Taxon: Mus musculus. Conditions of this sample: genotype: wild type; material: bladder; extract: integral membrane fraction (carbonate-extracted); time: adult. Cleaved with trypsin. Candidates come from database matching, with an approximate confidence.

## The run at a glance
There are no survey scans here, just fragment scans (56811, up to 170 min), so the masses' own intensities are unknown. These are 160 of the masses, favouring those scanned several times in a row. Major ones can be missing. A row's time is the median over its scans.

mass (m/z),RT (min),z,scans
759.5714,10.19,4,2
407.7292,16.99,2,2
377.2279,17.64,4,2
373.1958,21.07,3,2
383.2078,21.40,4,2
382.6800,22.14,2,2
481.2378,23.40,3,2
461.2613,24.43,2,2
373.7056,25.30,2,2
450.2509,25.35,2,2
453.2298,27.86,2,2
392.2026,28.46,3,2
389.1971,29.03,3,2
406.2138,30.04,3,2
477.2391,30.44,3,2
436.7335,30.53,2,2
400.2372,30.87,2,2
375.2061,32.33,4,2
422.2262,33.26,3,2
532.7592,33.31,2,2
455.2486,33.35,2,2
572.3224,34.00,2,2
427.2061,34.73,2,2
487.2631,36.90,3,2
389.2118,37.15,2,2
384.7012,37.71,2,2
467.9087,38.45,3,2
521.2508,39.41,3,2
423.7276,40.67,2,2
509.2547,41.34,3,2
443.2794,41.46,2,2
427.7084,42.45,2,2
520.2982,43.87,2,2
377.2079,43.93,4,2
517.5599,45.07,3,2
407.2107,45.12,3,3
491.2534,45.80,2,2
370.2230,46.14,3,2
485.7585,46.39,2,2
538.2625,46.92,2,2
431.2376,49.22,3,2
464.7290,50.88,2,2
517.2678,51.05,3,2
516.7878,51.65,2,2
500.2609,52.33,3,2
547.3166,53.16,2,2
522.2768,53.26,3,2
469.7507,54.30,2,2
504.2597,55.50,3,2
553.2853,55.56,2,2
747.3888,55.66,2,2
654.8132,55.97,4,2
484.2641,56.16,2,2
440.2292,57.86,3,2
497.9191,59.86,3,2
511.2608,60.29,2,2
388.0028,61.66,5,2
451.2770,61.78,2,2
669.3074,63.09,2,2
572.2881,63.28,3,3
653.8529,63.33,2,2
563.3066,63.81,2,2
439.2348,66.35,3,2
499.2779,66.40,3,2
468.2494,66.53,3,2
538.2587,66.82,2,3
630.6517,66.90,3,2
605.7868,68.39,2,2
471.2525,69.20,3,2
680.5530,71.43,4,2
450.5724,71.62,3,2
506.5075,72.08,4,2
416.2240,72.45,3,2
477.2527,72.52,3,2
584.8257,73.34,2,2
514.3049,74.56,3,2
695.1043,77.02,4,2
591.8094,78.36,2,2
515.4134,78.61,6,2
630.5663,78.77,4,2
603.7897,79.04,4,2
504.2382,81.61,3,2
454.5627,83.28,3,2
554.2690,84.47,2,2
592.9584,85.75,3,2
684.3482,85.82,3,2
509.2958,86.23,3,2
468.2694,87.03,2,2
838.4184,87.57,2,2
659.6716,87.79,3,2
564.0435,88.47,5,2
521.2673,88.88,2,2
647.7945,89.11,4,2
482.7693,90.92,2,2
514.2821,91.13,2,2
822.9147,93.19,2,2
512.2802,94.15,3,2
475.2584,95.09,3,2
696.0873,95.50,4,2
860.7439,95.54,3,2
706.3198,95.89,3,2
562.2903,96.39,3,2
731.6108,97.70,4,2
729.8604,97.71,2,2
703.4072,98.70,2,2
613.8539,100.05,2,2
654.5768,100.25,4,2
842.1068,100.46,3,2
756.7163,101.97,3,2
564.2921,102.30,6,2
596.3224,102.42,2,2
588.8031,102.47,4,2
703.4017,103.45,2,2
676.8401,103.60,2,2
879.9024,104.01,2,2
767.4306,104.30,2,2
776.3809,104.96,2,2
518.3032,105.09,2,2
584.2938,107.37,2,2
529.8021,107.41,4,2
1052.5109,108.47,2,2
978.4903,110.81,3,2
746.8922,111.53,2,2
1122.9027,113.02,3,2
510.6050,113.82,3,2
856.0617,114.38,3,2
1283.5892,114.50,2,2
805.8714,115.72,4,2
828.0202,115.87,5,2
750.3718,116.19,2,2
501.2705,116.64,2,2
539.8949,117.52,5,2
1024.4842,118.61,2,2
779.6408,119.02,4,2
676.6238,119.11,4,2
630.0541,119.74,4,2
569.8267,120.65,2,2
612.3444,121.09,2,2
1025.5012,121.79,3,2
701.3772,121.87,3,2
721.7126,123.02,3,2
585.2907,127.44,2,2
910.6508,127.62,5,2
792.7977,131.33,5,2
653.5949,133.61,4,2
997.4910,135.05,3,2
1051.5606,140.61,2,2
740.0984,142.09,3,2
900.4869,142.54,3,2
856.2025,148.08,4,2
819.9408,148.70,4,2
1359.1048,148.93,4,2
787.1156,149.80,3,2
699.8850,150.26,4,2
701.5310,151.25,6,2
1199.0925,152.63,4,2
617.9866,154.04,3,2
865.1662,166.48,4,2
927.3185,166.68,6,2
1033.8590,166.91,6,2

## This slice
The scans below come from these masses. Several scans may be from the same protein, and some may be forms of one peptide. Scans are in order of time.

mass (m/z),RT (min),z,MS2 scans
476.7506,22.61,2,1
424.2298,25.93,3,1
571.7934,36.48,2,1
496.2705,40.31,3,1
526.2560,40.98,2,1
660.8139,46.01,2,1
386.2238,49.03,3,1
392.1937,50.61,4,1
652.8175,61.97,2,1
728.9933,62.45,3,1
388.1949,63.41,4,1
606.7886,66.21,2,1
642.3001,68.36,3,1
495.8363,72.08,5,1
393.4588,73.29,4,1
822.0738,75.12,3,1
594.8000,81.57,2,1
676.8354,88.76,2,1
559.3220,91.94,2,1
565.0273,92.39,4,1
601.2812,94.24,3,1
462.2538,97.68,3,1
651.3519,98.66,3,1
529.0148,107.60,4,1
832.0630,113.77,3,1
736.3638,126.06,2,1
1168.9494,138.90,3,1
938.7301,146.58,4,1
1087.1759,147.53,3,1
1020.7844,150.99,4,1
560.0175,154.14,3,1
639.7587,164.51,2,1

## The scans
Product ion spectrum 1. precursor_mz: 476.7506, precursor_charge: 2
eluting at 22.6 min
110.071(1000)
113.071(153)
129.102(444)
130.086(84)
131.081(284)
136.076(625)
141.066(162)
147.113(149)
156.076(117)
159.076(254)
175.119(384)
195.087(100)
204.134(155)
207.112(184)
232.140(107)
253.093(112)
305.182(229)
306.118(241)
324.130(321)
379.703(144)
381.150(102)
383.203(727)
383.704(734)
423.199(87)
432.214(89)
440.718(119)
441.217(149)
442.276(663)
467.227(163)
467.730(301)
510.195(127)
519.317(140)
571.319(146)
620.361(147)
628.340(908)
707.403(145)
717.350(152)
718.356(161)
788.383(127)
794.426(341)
Proposed peptide: GTSSTTITGK (prob. 0.99)
Explained peaks: 129.102 is y1-H2O; 130.086 is y1-NH3; 131.081 is a2; 141.066 is b2-H2O; 147.113 is y1; 159.076 is b2; 204.134 is y2; 305.182 is y3; 519.317 is y5; 620.361 is y6; 788.383 is b9-H2O; 794.426 is y8

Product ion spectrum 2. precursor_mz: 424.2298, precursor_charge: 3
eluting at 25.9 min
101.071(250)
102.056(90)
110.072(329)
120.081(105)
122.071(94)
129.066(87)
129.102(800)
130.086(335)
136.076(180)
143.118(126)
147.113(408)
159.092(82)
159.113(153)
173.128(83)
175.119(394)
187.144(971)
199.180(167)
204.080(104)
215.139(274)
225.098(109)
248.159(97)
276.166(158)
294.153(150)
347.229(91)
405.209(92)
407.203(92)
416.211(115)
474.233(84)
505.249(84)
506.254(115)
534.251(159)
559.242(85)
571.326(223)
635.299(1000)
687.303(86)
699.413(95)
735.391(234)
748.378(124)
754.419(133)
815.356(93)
Proposed peptide: KDNQTLSHSLK (prob. 0.90)
Explained peaks: 101.071 is imm. Q; 110.072 is imm. H; 129.102 is y1-H2O; 130.086 is y1-NH3; 147.113 is y1; 347.229 is y3; 506.254 is b9²⁺; 571.326 is y5
Likely also present: TLTEETR [z=2] - 175.119 is y1; 215.139 is b2; 276.166 is y2; 405.209 is y3; 534.251 is y4; 635.299 is y5; 748.378 is y6

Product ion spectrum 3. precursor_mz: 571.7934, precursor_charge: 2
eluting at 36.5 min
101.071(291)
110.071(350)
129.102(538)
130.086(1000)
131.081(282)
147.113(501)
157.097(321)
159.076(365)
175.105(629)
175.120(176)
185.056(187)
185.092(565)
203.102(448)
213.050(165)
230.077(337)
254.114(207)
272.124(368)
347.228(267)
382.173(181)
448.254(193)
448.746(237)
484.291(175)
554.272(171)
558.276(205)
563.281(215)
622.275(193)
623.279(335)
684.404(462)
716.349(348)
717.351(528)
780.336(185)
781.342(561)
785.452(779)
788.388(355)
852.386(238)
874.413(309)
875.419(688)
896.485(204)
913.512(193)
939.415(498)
Proposed peptide: DNQTLSHSLK (prob. 0.99)
Explained peaks: 101.071 is imm. Q; 110.071 is imm. H; 129.102 is y1-H2O; 130.086 is y1-NH3; 147.113 is y1; 213.050 is b2-NH3; 230.077 is b2; 347.228 is y3; 448.254 is y8-H2O²⁺; 448.746 is y8-NH3²⁺; 484.291 is y4; 563.281 is precursor-NH3²⁺; 684.404 is y6; 785.452 is y7; 896.485 is y8-NH3; 913.512 is y8

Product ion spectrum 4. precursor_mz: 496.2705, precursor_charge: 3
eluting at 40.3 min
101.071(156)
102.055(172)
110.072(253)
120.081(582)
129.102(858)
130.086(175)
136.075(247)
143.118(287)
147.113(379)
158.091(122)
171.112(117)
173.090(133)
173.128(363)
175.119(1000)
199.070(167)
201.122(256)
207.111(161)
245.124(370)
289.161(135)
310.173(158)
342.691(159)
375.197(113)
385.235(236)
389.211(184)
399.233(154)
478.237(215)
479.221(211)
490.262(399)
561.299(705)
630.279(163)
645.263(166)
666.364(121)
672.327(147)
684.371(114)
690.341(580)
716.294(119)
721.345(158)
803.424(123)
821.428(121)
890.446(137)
Proposed peptide: GRKPSASLEATVDR (prob. 0.99)
Explained peaks: 102.055 is imm. E; 158.091 is y1-NH3; 175.119 is y1; 342.691 is b7²⁺; 389.211 is y3; 399.233 is b8²⁺; 490.262 is y4; 561.299 is y5; 666.364 is b7-H2O; 672.327 is y6-H2O; 684.371 is b7; 690.341 is y6; 803.424 is y7; 890.446 is y8

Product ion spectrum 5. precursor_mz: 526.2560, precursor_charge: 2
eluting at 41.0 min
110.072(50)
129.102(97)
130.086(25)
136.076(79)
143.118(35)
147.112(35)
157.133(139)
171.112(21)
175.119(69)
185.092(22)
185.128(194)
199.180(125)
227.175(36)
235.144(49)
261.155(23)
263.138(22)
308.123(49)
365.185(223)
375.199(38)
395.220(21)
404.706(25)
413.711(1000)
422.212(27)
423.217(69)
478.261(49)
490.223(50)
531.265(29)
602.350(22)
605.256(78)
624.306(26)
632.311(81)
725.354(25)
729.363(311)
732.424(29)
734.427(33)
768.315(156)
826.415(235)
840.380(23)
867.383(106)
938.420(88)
Proposed peptide: IAVYDDNNK (prob. 0.99)
Explained peaks: 129.102 is y1-H2O; 130.086 is y1-NH3; 136.076 is imm. Y; 147.112 is y1; 157.133 is a2; 185.128 is b2; 261.155 is y2; 375.199 is y3; 490.223 is y4; 605.256 is y5; 768.315 is y6; 867.383 is y7; 938.420 is y8
Likely also present: LLPPTQNNR [z=2] - 175.119 is y1; 227.175 is b2; 531.265 is y4; 632.311 is y5; 729.363 is y6; 826.415 is y7

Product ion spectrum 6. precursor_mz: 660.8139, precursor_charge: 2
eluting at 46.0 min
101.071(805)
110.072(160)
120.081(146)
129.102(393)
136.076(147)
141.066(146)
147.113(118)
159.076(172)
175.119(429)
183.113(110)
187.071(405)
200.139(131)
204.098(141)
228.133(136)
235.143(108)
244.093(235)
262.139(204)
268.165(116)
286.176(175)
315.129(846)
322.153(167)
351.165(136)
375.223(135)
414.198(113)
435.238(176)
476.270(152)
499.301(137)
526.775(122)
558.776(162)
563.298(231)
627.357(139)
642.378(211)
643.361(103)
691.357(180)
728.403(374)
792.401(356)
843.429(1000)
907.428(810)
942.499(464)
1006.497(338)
Proposed peptide: ADQVDTQQLM(+15.99)R (prob. 0.99)
Explained peaks: 101.071 is imm. Q; 159.076 is a2; 175.119 is y1; 187.071 is b2; 200.139 is QV-CO internal; 228.133 is QV internal; 244.093 is DQ internal; 315.129 is b3; 322.153 is y2; 414.198 is b4; 435.238 is y3; 499.301 is y4-CH4SO; 558.776 is y9-H2O²⁺; 563.298 is y4; 627.357 is y5-CH4SO; 691.357 is y5; 728.403 is y6-CH4SO; 792.401 is y6; 843.429 is y7-CH4SO; 907.428 is y7; 942.499 is y8-CH4SO; 1006.497 is y8

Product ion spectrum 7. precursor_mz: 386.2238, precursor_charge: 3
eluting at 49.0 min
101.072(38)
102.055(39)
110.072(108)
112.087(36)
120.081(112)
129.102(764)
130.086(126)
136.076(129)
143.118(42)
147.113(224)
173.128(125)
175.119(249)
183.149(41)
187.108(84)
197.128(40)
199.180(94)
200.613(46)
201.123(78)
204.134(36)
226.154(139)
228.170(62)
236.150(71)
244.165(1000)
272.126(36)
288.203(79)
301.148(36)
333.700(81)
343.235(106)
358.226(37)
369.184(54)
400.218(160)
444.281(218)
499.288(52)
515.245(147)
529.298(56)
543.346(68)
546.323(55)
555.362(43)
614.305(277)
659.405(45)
Proposed peptide: VKGDVDVTVPK (prob. 0.90) or VKGDVDVSLPK (prob. 0.05)
Different peptides fit this precursor.
Explained peaks for the first candidate: 129.102 is y1-H2O; 130.086 is y1-NH3; 147.113 is y1; 173.128 is VT-CO internal; 197.128 is VP internal; 200.613 is b4²⁺; 201.123 is VT internal; 226.154 is y2-H2O; 228.170 is b2; 244.165 is y2; 272.126 is GDV internal; 301.148 is KGD internal; 343.235 is y3; 400.218 is b4; 444.281 is y4; 499.288 is b5; 529.298 is y10²⁺; 543.346 is y5

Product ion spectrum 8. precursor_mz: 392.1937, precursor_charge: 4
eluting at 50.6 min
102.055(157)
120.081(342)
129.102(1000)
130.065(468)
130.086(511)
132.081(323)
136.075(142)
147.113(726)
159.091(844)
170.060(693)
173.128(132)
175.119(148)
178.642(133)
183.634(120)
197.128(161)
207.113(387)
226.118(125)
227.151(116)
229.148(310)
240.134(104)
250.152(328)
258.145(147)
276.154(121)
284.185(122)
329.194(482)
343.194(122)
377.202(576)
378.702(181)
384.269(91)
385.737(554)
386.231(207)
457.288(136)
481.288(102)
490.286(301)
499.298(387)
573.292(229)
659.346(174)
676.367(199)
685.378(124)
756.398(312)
Proposed peptide: WSFM(+15.99)NKPSDGRPK (prob. 0.90)
Explained peaks: 120.081 is imm. F; 129.102 is y1-H2O; 130.086 is y1-NH3; 147.113 is y1; 159.091 is imm. W; 229.148 is y4²⁺; 378.702 is y7²⁺; 457.288 is y4; 573.292 is y10²⁺; 659.346 is y6; 756.398 is y7

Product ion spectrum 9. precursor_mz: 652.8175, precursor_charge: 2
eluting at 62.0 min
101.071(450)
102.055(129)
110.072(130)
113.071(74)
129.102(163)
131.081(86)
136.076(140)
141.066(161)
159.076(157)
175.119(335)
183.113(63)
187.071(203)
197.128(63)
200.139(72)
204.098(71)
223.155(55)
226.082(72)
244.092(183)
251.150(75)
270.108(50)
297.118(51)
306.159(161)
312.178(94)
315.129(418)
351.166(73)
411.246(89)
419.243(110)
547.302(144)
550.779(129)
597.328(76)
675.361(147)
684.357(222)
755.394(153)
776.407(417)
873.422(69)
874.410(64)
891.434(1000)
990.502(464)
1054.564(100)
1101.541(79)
Compared with scan 6, the neutral mass is about 15.99 Da lighter. Recurring here: scan 6's b2, b3 and y1. Shifted by that mass: scan 6's y2 to 306.159, y3 to 419.243, y4 to 547.302, y5 to 675.361, y6 to 776.407.
Proposed peptide: ADQVDTQQLMR (prob. 0.99)
Explained peaks: 101.071 is imm. Q; 159.076 is a2; 175.119 is y1; 187.071 is b2; 244.092 is DQ internal; 297.118 is b3-H2O; 306.159 is y2; 315.129 is b3; 419.243 is y3; 547.302 is y4; 550.779 is y9-H2O²⁺; 675.361 is y5; 776.407 is y6; 873.422 is y7-H2O; 874.410 is y7-NH3; 891.434 is y7; 990.502 is y8; 1101.541 is y9-NH3

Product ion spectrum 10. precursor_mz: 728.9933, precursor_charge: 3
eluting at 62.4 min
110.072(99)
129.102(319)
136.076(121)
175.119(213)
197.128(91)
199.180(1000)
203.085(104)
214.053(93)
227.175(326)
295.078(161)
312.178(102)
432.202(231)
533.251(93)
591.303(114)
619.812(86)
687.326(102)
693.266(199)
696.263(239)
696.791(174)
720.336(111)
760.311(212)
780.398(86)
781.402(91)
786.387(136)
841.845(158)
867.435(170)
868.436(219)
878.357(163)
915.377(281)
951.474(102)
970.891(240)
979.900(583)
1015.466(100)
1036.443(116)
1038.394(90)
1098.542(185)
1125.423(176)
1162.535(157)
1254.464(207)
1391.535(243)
Proposed peptide: LIEFYKHESC(+57.02)GQC(+57.02)TPC(+57.02)R (prob. 0.99)
Explained peaks: 110.072 is imm. H; 136.076 is imm. Y; 175.119 is y1; 199.180 is a2; 227.175 is b2; 432.202 is y3; 533.251 is y4; 696.263 is y11²⁺; 760.311 is y12²⁺; 841.845 is y13²⁺; 878.357 is y7; 915.377 is y14²⁺; 970.891 is y15-H2O²⁺; 979.900 is y15²⁺; 1036.443 is y16²⁺; 1038.394 is y8; 1125.423 is y9; 1254.464 is y10; 1391.535 is y11

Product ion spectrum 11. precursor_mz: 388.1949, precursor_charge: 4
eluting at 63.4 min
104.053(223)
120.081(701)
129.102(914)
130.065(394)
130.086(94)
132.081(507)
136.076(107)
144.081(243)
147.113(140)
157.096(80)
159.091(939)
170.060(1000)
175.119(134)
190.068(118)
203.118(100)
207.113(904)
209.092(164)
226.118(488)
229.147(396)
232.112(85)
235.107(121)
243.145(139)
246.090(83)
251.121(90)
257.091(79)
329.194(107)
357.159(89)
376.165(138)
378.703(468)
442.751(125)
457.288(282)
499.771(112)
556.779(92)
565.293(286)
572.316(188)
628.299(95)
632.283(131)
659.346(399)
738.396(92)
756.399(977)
Compared with scan 8, this peptide measures about 16.00 Da lighter. The peaks in common include that scan's y1, y4, y4²⁺, y6, y7 and y7²⁺. Shifted by that mass, divided by the ion's charge: that scan's y10²⁺ to 565.293.
Proposed peptide: WSFMNKPSDGRPK (prob. 0.99)
Explained peaks: 104.053 is imm. M; 120.081 is imm. F; 129.102 is y1-H2O; 130.086 is y1-NH3; 147.113 is y1; 159.091 is imm. W; 207.113 is SF-CO internal; 229.147 is y4²⁺; 235.107 is SF internal; 243.145 is NK internal; 246.090 is MN internal; 378.703 is y7²⁺; 442.751 is y8²⁺; 457.288 is y4; 499.771 is y9²⁺; 556.779 is y10-NH3²⁺; 565.293 is y10²⁺; 572.316 is y5; 659.346 is y6; 738.396 is y7-H2O; 756.399 is y7

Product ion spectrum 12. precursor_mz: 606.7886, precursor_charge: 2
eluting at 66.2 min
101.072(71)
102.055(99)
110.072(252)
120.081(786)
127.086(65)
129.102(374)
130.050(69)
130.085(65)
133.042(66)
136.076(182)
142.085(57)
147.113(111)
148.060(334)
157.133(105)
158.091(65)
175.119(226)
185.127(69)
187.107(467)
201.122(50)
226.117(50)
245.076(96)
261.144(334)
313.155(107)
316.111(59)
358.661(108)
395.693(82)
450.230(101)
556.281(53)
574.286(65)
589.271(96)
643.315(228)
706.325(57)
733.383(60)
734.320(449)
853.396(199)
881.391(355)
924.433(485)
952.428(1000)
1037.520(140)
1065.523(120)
Proposed peptide: RVSSGSC(+57.02)FALE (prob. 0.99)
Explained peaks: 102.055 is imm. E; 120.081 is imm. F; 130.050 is y1-H2O; 133.042 is imm. C(cam); 148.060 is y1; 157.133 is AL-CO internal; 185.127 is AL internal; 187.107 is VS internal; 261.144 is y2; 358.661 is b7-H2O²⁺; 556.281 is b6-H2O; 706.325 is a7; 734.320 is b7; 853.396 is a8; 881.391 is b8; 924.433 is a9; 952.428 is b9

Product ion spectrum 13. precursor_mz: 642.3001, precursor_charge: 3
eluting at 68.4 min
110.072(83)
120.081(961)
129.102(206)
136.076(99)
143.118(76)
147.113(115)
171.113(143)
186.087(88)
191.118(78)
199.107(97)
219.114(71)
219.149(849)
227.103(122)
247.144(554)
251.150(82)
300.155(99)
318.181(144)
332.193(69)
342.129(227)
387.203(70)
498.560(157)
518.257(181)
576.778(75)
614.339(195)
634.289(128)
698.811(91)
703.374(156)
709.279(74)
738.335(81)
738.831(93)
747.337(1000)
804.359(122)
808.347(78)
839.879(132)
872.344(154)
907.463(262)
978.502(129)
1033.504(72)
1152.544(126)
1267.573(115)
Proposed peptide: no reliable match

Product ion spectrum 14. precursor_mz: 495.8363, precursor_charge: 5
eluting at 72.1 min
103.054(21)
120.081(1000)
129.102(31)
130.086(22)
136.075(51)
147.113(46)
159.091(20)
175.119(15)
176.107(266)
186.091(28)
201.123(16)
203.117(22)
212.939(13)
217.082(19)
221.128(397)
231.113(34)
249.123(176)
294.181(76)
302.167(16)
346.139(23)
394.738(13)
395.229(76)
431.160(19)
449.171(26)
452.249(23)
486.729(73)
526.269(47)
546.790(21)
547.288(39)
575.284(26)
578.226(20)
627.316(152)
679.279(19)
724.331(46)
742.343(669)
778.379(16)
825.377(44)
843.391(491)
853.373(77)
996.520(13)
Proposed peptide: not identified
Part of the spectrum fits: FTDTMTFK [z=2] - 147.113 is y1; 249.123 is b2; 294.181 is y2; 395.229 is y3; 526.269 is y4; 627.316 is y5; 742.343 is y6; 843.391 is y7

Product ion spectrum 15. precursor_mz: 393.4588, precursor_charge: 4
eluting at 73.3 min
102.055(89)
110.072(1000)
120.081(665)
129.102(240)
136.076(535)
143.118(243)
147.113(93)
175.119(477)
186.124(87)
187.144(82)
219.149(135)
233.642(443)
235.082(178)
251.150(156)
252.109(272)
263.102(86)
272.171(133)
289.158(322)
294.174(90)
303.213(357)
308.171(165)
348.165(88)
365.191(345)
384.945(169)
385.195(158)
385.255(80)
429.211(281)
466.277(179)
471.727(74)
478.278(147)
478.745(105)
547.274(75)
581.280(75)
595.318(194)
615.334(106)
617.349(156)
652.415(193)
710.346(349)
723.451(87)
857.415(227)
Proposed peptide: NHLLHVFDEYKR (prob. 0.99)
Explained peaks: 102.055 is imm. E; 110.072 is imm. H; 120.081 is imm. F; 136.076 is imm. Y; 175.119 is y1; 233.642 is y3²⁺; 235.082 is b2-NH3; 251.150 is HL internal; 252.109 is b2; 263.102 is FD internal; 289.158 is y4-H2O²⁺; 303.213 is y2; 308.171 is b5²⁺; 348.165 is b3-NH3; 365.191 is b3; 429.211 is y6²⁺; 466.277 is y3; 478.278 is b4; 478.745 is y7²⁺; 547.274 is y8²⁺; 595.318 is y4; 615.334 is b5; 710.346 is y5; 857.415 is y6

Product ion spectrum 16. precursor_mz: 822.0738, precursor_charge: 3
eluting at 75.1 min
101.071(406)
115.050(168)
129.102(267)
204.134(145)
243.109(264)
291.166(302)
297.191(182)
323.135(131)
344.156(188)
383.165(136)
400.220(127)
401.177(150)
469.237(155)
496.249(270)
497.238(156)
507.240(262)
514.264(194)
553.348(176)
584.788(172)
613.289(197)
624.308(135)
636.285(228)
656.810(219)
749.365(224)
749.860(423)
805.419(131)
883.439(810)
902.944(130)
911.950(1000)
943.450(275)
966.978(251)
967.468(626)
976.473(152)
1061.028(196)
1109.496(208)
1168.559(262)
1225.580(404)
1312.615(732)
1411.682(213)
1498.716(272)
Proposed peptide: GGQTGLQGPGLSVSGPQGHLESESGK (prob. 0.99)
Explained peaks: 101.071 is imm. Q; 115.050 is b2; 129.102 is y1-H2O; 204.134 is y2; 243.109 is b3; 291.166 is y3; 344.156 is b4; 383.165 is b5-H2O; 400.220 is QTGL internal; 401.177 is b5; 496.249 is b6-H2O; 497.238 is b6-NH3; 507.240 is y5; 514.264 is b6; 584.788 is y11²⁺; 613.289 is y12²⁺; 624.308 is b7-H2O; 636.285 is y6; 656.810 is y13²⁺; 749.365 is y7; 749.860 is y15²⁺; 883.439 is y18²⁺; 902.944 is y19-H2O²⁺; 911.950 is y19²⁺; 943.450 is y9; 966.978 is y20-H2O²⁺; 967.468 is y20-NH3²⁺; 1061.028 is y22²⁺; 1168.559 is y11; 1225.580 is y12; 1312.615 is y13; 1411.682 is y14; 1498.716 is y15

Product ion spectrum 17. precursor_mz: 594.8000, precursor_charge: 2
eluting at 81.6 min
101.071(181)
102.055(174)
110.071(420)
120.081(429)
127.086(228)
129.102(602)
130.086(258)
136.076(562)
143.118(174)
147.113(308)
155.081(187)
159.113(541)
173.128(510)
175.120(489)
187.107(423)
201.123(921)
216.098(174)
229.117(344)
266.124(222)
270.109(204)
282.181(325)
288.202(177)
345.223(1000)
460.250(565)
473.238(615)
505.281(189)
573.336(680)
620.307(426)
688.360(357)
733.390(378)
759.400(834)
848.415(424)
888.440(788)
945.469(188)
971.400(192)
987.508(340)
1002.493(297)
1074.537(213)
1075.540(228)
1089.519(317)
Proposed peptide: VSGPDLDMNLK (prob. 0.99)
Explained peaks: 129.102 is y1-H2O; 130.086 is y1-NH3; 147.113 is y1; 159.113 is a2; 187.107 is b2; 270.109 is GPD internal; 473.238 is y8²⁺; 505.281 is y4; 620.307 is y5; 733.390 is y6; 848.415 is y7; 945.469 is y8; 1002.493 is y9; 1089.519 is y10

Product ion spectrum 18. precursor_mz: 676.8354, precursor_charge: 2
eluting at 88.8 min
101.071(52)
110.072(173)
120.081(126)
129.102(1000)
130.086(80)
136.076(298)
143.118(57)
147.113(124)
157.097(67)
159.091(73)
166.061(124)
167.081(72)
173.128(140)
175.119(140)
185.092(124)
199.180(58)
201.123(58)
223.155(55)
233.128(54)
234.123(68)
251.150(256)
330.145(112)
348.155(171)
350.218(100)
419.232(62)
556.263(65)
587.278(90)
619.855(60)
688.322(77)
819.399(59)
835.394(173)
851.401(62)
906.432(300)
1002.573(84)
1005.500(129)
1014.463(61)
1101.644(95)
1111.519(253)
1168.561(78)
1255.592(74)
Proposed peptide: (+42.01)-AKPYEFNWQK (prob. 0.90)
Explained peaks: 101.071 is imm. Q; 120.081 is imm. F; 129.102 is y1-H2O; 130.086 is y1-NH3; 136.076 is imm. Y; 147.113 is y1; 159.091 is imm. W; 556.263 is y8²⁺; 851.401 is y6; 1014.463 is y7; 1111.519 is y8

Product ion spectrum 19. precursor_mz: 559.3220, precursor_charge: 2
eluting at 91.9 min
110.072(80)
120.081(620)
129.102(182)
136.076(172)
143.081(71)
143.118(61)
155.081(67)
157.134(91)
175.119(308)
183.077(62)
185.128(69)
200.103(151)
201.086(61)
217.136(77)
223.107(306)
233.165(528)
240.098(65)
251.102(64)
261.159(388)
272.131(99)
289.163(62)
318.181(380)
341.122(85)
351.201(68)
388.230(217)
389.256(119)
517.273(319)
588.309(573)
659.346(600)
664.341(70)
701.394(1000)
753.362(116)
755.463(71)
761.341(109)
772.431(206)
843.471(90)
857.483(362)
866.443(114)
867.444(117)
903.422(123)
Proposed peptide: FLGVPTTNLR (prob. 0.90)
Explained peaks: 120.081 is imm. F; 175.119 is y1; 233.165 is a2; 261.159 is b2; 318.181 is b3; 351.201 is y6²⁺; 701.394 is y6; 857.483 is y8

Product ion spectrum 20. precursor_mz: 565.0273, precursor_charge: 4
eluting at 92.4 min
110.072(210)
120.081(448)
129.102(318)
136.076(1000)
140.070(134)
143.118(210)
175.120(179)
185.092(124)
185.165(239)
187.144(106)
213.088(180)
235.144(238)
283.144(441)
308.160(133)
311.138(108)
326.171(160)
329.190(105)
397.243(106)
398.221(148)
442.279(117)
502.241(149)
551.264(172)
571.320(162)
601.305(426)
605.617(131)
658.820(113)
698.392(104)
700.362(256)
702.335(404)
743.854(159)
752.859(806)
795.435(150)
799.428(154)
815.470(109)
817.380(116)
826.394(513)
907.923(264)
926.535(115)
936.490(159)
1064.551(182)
Proposed peptide: ETLVYFTSDHGAHVEELGPR (prob. 0.99)
Explained peaks: 110.072 is imm. H; 120.081 is imm. F; 136.076 is imm. Y; 175.120 is y1; 213.088 is b2-H2O; 283.144 is YF-CO internal; 311.138 is YF internal; 326.171 is b3-H2O; 329.190 is y3; 442.279 is y4; 502.241 is y14³⁺; 551.264 is y15³⁺; 571.320 is y5; 601.305 is y11²⁺; 605.617 is y16³⁺; 658.820 is y12²⁺; 700.362 is y6; 702.335 is y13²⁺; 743.854 is y14-H2O²⁺; 752.859 is y14²⁺; 799.428 is y7; 817.380 is y15-H2O²⁺; 826.394 is y15²⁺; 907.923 is y16²⁺; 936.490 is y8; 1064.551 is y10

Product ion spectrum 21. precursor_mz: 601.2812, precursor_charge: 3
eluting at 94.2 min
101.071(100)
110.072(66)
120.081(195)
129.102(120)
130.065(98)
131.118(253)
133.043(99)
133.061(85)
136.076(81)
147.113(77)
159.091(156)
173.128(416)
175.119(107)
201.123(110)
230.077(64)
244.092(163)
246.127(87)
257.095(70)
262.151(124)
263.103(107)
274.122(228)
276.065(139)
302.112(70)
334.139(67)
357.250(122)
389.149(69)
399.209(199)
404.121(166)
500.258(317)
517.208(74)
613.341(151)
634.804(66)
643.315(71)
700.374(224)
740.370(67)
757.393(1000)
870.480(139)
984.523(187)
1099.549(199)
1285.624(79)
Proposed peptide: IC(+57.02)DQWDNLGSLTHSR (prob. 0.99)
Explained peaks: 101.071 is imm. Q; 110.072 is imm. H; 133.043 is imm. C(cam); 159.091 is imm. W; 173.128 is SL-CO internal; 175.119 is y1; 201.123 is SL internal; 230.077 is DN internal; 244.092 is DQ internal; 246.127 is a2; 262.151 is y2; 274.122 is b2; 276.065 is C(+57.02)D internal; 302.112 is WD internal; 389.149 is b3; 399.209 is y3; 404.121 is C(+57.02)DQ internal; 500.258 is y4; 517.208 is b4; 613.341 is y5; 634.804 is y11-NH3²⁺; 643.315 is y11²⁺; 700.374 is y6; 740.370 is y7-NH3; 757.393 is y7; 870.480 is y8; 984.523 is y9; 1099.549 is y10; 1285.624 is y11

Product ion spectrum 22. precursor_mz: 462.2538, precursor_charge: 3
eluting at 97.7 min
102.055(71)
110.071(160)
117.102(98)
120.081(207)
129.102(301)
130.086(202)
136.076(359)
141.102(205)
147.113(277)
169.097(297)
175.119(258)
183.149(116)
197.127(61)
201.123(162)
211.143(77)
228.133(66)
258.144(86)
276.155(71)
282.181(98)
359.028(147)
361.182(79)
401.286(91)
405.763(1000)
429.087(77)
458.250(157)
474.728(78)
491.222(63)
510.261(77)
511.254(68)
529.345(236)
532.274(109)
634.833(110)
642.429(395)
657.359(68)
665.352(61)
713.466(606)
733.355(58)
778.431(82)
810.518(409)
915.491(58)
Proposed peptide: VQLEHLEFLEK (prob. 0.99)
Explained peaks: 102.055 is imm. E; 110.071 is imm. H; 120.081 is imm. F; 129.102 is y1-H2O; 130.086 is y1-NH3; 147.113 is y1; 228.133 is b2; 258.144 is y2-H2O; 276.155 is y2; 458.250 is y7²⁺; 634.833 is y10-NH3²⁺; 665.352 is y5; 778.431 is y6; 915.491 is y7
Likely also present: IPALQILR [z=2] - 175.119 is y1; 211.143 is b2; 282.181 is b3; 401.286 is y3; 529.345 is y4; 642.429 is y5; 713.466 is y6; 810.518 is y7

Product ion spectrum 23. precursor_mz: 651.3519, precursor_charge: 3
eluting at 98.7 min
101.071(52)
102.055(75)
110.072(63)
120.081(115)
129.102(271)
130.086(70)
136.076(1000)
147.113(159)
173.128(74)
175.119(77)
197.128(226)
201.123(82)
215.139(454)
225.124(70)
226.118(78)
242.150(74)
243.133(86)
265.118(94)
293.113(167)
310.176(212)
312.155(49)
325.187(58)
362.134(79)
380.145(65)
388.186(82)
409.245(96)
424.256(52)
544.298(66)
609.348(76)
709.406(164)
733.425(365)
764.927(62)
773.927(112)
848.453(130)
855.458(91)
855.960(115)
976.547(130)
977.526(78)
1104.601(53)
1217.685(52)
Proposed peptide: ELYESILQKDPQVVYK (prob. 0.99)
Explained peaks: 101.071 is imm. Q; 102.055 is a1; 129.102 is y1-H2O; 130.086 is y1-NH3; 136.076 is imm. Y; 147.113 is y1; 173.128 is SI-CO internal; 201.123 is SI internal; 215.139 is a2; 225.124 is b2-H2O; 226.118 is PQ internal; 242.150 is LQ internal; 243.133 is b2; 265.118 is YE-CO internal; 293.113 is YE internal; 310.176 is y2; 325.187 is PQV internal; 362.134 is YES-H2O internal; 380.145 is YES internal; 388.186 is b3-H2O; 409.245 is y3; 424.256 is PQVV internal; 609.348 is y10²⁺; 709.406 is y12²⁺; 733.425 is y6; 764.927 is y13-H2O²⁺; 773.927 is y13²⁺; 855.458 is y14²⁺; 855.960 is y14²⁺ M+1; 976.547 is y8; 1104.601 is b9; 1217.685 is y10

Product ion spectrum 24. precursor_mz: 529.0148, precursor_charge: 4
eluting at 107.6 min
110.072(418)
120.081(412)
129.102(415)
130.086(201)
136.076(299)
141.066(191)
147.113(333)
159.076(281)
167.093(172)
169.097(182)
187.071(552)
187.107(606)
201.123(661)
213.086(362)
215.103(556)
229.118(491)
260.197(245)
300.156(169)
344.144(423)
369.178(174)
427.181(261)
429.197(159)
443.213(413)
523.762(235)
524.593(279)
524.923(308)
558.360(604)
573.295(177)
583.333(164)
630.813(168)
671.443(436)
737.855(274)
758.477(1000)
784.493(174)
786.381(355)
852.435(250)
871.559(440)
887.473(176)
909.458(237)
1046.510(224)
Proposed peptide: VDIDVPDVDVHGPD(+57.02)WHLK (prob. 0.50) or VDIDVPDVDVH(+57.02)GPDWHLK (prob. 0.10) or VDIDVPDVDVHGPDWH(+57.02)LK (prob. 0.10)
The doubt is over which residue is modified.
Explained peaks for the first candidate: 110.072 is imm. H; 129.102 is y1-H2O; 130.086 is y1-NH3; 147.113 is y1; 187.107 is a2; 215.103 is b2; 260.197 is y2; 344.144 is DID internal; 427.181 is DVPD internal; 429.197 is DVDV internal; 443.213 is b4; 523.762 is y8²⁺; 524.593 is y13³⁺; 524.923 is y13³⁺ M+1; 573.295 is y9²⁺; 583.333 is y4; 630.813 is y10²⁺; 737.855 is y12²⁺; 786.381 is y13²⁺; 852.435 is y6; 909.458 is y7; 1046.510 is y8

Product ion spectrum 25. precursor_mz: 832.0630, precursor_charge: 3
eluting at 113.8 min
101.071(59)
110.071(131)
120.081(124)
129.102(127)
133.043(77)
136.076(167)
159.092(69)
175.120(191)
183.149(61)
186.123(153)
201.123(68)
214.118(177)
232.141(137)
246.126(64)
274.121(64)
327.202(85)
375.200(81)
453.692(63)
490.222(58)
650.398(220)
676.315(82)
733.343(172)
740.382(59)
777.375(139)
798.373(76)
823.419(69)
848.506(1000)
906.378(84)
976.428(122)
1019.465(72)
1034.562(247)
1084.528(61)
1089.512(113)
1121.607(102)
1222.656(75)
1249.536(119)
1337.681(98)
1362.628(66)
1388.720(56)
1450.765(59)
Proposed peptide: AYM(+15.99)QNPNAIILC(+57.02)IQDGSVDAER (prob. 0.50) or AYMQNP(+15.99)NAIILC(+57.02)IQDGSVDAER (prob. 0.20)
The doubt is over which residue is modified.
Explained peaks for the first candidate: 101.071 is imm. Q; 133.043 is imm. C(cam); 136.076 is imm. Y; 175.120 is y1; 375.200 is y3; 490.222 is y4; 676.315 is y6; 733.343 is y7; 906.378 is b8; 976.428 is y9; 1019.465 is b9; 1089.512 is y10; 1249.536 is y11; 1362.628 is y12

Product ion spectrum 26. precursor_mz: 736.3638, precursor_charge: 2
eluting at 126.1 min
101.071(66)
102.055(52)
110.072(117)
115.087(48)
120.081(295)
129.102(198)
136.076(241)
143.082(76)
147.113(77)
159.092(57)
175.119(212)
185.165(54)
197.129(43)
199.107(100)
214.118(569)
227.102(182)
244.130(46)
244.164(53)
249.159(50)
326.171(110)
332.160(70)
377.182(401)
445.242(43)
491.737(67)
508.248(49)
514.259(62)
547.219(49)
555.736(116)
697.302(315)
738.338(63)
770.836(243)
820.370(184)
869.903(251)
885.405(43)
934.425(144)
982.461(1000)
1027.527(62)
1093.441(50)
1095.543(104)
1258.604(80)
Proposed peptide: VNYLPFTEAFDR (prob. 0.99)
Explained peaks: 102.055 is imm. E; 120.081 is imm. F; 136.076 is imm. Y; 175.119 is y1; 214.118 is b2; 377.182 is b3; 491.737 is y8²⁺; 508.248 is y4; 738.338 is y6; 885.405 is y7; 982.461 is y8; 1095.543 is y9; 1258.604 is y10

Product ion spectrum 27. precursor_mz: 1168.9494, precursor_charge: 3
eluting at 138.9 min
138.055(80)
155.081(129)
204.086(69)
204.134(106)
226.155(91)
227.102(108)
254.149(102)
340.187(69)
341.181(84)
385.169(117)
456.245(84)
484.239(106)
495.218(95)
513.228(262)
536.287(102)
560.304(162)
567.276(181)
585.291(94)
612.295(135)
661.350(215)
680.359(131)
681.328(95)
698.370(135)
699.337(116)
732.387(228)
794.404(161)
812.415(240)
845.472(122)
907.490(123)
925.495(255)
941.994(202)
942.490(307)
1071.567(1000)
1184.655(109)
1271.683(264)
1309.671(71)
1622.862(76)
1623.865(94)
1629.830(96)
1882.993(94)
Proposed peptide: GEGIGLDVALPTGEVTLPGVSGDVSLPEIATGGLEGK (prob. 0.90)
Explained peaks: 155.081 is PG internal; 204.134 is y2; 227.102 is PE internal; 254.149 is PGV internal; 340.187 is LPE internal; 341.181 is PGVS internal; 385.169 is PTGE internal; 484.239 is PTGEV internal; 513.228 is PGVSGD internal; 536.287 is y11²⁺; 560.304 is y6; 585.291 is PTGEVT internal; 661.350 is y7; 732.387 is y8; 794.404 is b9-H2O; 812.415 is b9; 845.472 is y9; 907.490 is b10-H2O; 925.495 is b10; 941.994 is y20²⁺; 942.490 is y20²⁺ M+1; 1071.567 is y11; 1184.655 is y12; 1271.683 is y13; 1309.671 is b14; 1622.862 is b17; 1623.865 is b17 M+1; 1629.830 is y17

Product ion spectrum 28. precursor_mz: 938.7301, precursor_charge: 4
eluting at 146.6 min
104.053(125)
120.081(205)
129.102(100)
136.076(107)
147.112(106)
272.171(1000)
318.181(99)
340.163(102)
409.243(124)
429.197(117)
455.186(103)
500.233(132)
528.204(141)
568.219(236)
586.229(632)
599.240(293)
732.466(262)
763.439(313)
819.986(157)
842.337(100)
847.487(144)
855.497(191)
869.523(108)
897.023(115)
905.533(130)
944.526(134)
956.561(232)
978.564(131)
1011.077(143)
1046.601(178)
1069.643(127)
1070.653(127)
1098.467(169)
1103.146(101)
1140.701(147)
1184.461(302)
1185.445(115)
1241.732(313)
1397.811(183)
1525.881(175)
Proposed peptide: MDGGPGAPGSGDNAPTTEALFVALGAGVTALSHPLLYVK (prob. 0.90)
Explained peaks: 104.053 is imm. M; 120.081 is imm. F; 129.102 is y1-H2O; 136.076 is imm. Y; 147.112 is y1; 318.181 is FVA internal; 409.243 is y3; 429.197 is PTTE internal; 500.233 is PTTEA internal; 528.204 is PGSGDN internal; 568.219 is b7-H2O; 586.229 is b7; 732.466 is y6; 763.439 is y15²⁺; 819.986 is y16²⁺; 855.497 is y17²⁺; 869.523 is y7; 956.561 is y8; 978.564 is y19²⁺; 1069.643 is y9; 1070.653 is y9 M+1; 1184.461 is b14; 1241.732 is y11; 1397.811 is y13; 1525.881 is y15

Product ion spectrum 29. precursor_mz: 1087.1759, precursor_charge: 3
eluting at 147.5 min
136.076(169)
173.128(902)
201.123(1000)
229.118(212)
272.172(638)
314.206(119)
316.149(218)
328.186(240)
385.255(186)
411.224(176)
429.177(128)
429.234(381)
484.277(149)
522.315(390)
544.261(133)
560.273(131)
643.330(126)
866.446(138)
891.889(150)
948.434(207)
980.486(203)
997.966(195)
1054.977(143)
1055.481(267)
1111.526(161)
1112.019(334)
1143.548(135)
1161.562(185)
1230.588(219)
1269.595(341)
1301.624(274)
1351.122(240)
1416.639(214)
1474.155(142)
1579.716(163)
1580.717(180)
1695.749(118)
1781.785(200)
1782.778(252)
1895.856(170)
Proposed peptide: SLIDMYSEVLDVLSDYDASYNTQDHLPR (prob. 0.99)
Explained peaks: 136.076 is imm. Y; 173.128 is a2; 201.123 is b2; 229.118 is ID internal; 272.172 is y2; 314.206 is b3; 316.149 is SEV internal; 328.186 is VLD internal; 385.255 is y3; 411.224 is b4-H2O; 429.234 is b4; 522.315 is y4; 560.273 is b5; 866.446 is y7; 980.486 is y8; 1054.977 is y18²⁺; 1055.481 is y18²⁺ M+1; 1111.526 is y19²⁺; 1112.019 is y19²⁺ M+1; 1143.548 is y9; 1230.588 is y10; 1301.624 is y11; 1416.639 is y12; 1579.716 is y13; 1580.717 is y13 M+1; 1781.785 is y15; 1782.778 is y15 M+1

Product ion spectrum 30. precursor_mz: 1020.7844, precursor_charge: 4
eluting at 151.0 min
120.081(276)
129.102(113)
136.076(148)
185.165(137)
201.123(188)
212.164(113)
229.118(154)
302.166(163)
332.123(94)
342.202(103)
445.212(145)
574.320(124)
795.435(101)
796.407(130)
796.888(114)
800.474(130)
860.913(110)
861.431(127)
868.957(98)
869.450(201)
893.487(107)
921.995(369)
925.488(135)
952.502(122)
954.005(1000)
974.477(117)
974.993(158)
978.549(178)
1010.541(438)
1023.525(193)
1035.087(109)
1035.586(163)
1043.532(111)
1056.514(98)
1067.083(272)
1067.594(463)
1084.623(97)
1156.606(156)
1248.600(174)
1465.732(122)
Proposed peptide: DLIEDLKSELSSNFEQVILGLM(+15.99)TPTVLYDVQELRR (prob. 0.90)
Explained peaks: 120.081 is imm. F; 136.076 is imm. Y; 201.123 is a2; 229.118 is b2; 342.202 is b3; 574.320 is PTVLY internal; 795.435 is y13²⁺; 796.407 is b14²⁺; 800.474 is y6; 860.913 is b15²⁺; 868.957 is y14²⁺; 925.488 is y15²⁺; 954.005 is y16²⁺; 974.477 is b17²⁺; 978.549 is y17-CH4SO²⁺; 1010.541 is y17²⁺; 1035.087 is y18-CH4SO²⁺; 1035.586 is y18-CH4SO²⁺ M+1; 1043.532 is b9; 1067.083 is y18²⁺; 1067.594 is y18²⁺ M+1; 1156.606 is b10

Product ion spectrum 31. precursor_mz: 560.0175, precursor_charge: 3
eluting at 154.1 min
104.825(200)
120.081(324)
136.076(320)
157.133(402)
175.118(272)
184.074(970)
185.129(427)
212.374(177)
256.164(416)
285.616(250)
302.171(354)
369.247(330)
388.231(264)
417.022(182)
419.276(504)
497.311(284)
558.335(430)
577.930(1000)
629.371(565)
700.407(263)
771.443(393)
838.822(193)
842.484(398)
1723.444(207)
Proposed peptide: ALALLGALLAAAAAVAAAR (prob. 0.99)
Explained peaks: 157.133 is a2; 175.118 is y1; 185.129 is b2; 256.164 is b3; 369.247 is b4; 388.231 is y4; 558.335 is y6; 629.371 is y7; 700.407 is y8; 771.443 is y9; 842.484 is y10

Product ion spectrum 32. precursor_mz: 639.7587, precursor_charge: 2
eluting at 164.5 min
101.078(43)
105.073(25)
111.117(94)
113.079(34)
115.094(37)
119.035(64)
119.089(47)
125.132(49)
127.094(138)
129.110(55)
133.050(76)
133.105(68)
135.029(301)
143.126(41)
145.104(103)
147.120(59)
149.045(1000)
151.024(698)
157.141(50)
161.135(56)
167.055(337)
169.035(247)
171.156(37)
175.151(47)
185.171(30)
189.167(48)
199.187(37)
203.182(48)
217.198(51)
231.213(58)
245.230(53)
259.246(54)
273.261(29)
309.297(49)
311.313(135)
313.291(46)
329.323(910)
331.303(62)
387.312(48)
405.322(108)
Proposed peptide: not identified

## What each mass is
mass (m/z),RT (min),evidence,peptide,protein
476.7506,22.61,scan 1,GTSSTTITGK,Plg
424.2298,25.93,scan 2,KDNQTLSHSLK,Use1
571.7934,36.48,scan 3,DNQTLSHSLK,Use1
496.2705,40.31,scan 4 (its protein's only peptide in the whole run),GRKPSASLEATVDR,Mrps31 (rests on one peptide)
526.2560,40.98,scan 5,IAVYDDNNK,Plcb4
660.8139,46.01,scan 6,ADQVDTQQLM(+15.99)R,Ehd4
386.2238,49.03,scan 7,VKGDVDVTVPK,Ahnak
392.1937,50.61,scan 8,WSFM(+15.99)NKPSDGRPK,Ndufv1
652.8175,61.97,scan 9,ADQVDTQQLMR,Ehd4
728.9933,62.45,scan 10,LIEFYKHESC(+57.02)GQC(+57.02)TPC(+57.02)R,Ndufv1
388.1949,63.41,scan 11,WSFMNKPSDGRPK,Ndufv1
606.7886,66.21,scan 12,RVSSGSC(+57.02)FALE,Mtch1
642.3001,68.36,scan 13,unlabelled,-
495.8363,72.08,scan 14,unlabelled,-
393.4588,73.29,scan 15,NHLLHVFDEYKR,Anxa4
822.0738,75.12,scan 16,GGQTGLQGPGLSVSGPQGHLESESGK,Ahnak
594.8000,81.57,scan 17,VSGPDLDMNLK,Ahnak
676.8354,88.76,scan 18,(+42.01)-AKPYEFNWQK,Plcb4
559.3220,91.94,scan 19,FLGVPTTNLR,Sts
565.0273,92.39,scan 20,ETLVYFTSDHGAHVEELGPR,Sts
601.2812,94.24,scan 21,IC(+57.02)DQWDNLGSLTHSR,Actn4
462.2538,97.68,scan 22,VQLEHLEFLEK,Plcb4
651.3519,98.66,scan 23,ELYESILQKDPQVVYK,Tamm41
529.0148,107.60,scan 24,VDIDVPDVDVHGPD(+57.02)WHLK (uncertain),"Ahnak, if the peptide is right"
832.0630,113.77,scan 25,AYM(+15.99)QNPNAIILC(+57.02)IQDGSVDAER (uncertain),"Opa1, if the peptide is right"
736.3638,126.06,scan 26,VNYLPFTEAFDR,Selenon
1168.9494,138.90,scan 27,GEGIGLDVALPTGEVTLPGVSGDVSLPEIATGGLEGK,Ahnak
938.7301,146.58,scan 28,MDGGPGAPGSGDNAPTTEALFVALGAGVTALSHPLLYVK,Mtch1
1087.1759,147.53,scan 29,SLIDMYSEVLDVLSDYDASYNTQDHLPR,Opa1
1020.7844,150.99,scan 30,DLIEDLKSELSSNFEQVILGLM(+15.99)TPTVLYDVQELRR,Anxa4
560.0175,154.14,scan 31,ALALLGALLAAAAAVAAAR,Selenon
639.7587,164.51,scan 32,unlabelled,-

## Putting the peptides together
- Scans 2 and 3: 2 peptides of Vesicle transport protein USE1 (Use1, Q9CQ56). These scans cover residues 207-217 of its 270 residues.
- Scans 5, 18 and 22: 3 peptides of 1-phosphatidylinositol 4,5-bisphosphate phosphodiesterase (Plcb4, Q91UZ1). These scans cover residues 2-11, 772-780 and 1139-1149 of its 1175 residues.
- Scans 7, 16, 17 and 27: 4 peptides of AHNAK nucleoprotein (Ahnak, E9Q616). These scans cover residues 452-488, 2115-2125, 5077-5087 and 5403-5428 of its 5656 residues. Scan 24 may belong here too.
- Scans 8, 10 and 11: 2 peptides of NADH dehydrogenase [ubiquinone] flavoprotein 1, mitochondrial (Ndufv1, Q91YT0). These scans cover residues 99-111 and 370-386 of its 464 residues.
- Scans 12 and 28: 2 peptides of Mitochondrial carrier homolog 1 (Mtch1, Q791T5). These scans cover residues 65-103 and 379-389 of its 389 residues.
- Scans 15 and 30: 2 peptides of Annexin A4 (Anxa4, P97429). These scans cover residues 63-97 and 203-214 of its 319 residues.
- Scans 19 and 20: 2 peptides of Steryl-sulfatase (Sts, P50427). These scans cover residues 167-176 and 342-361 of its 624 residues.
- Scans 26 and 31: 2 peptides of Selenoprotein N (Selenon, D3Z2R5). These scans cover residues 29-47 and 394-405 of its 557 residues.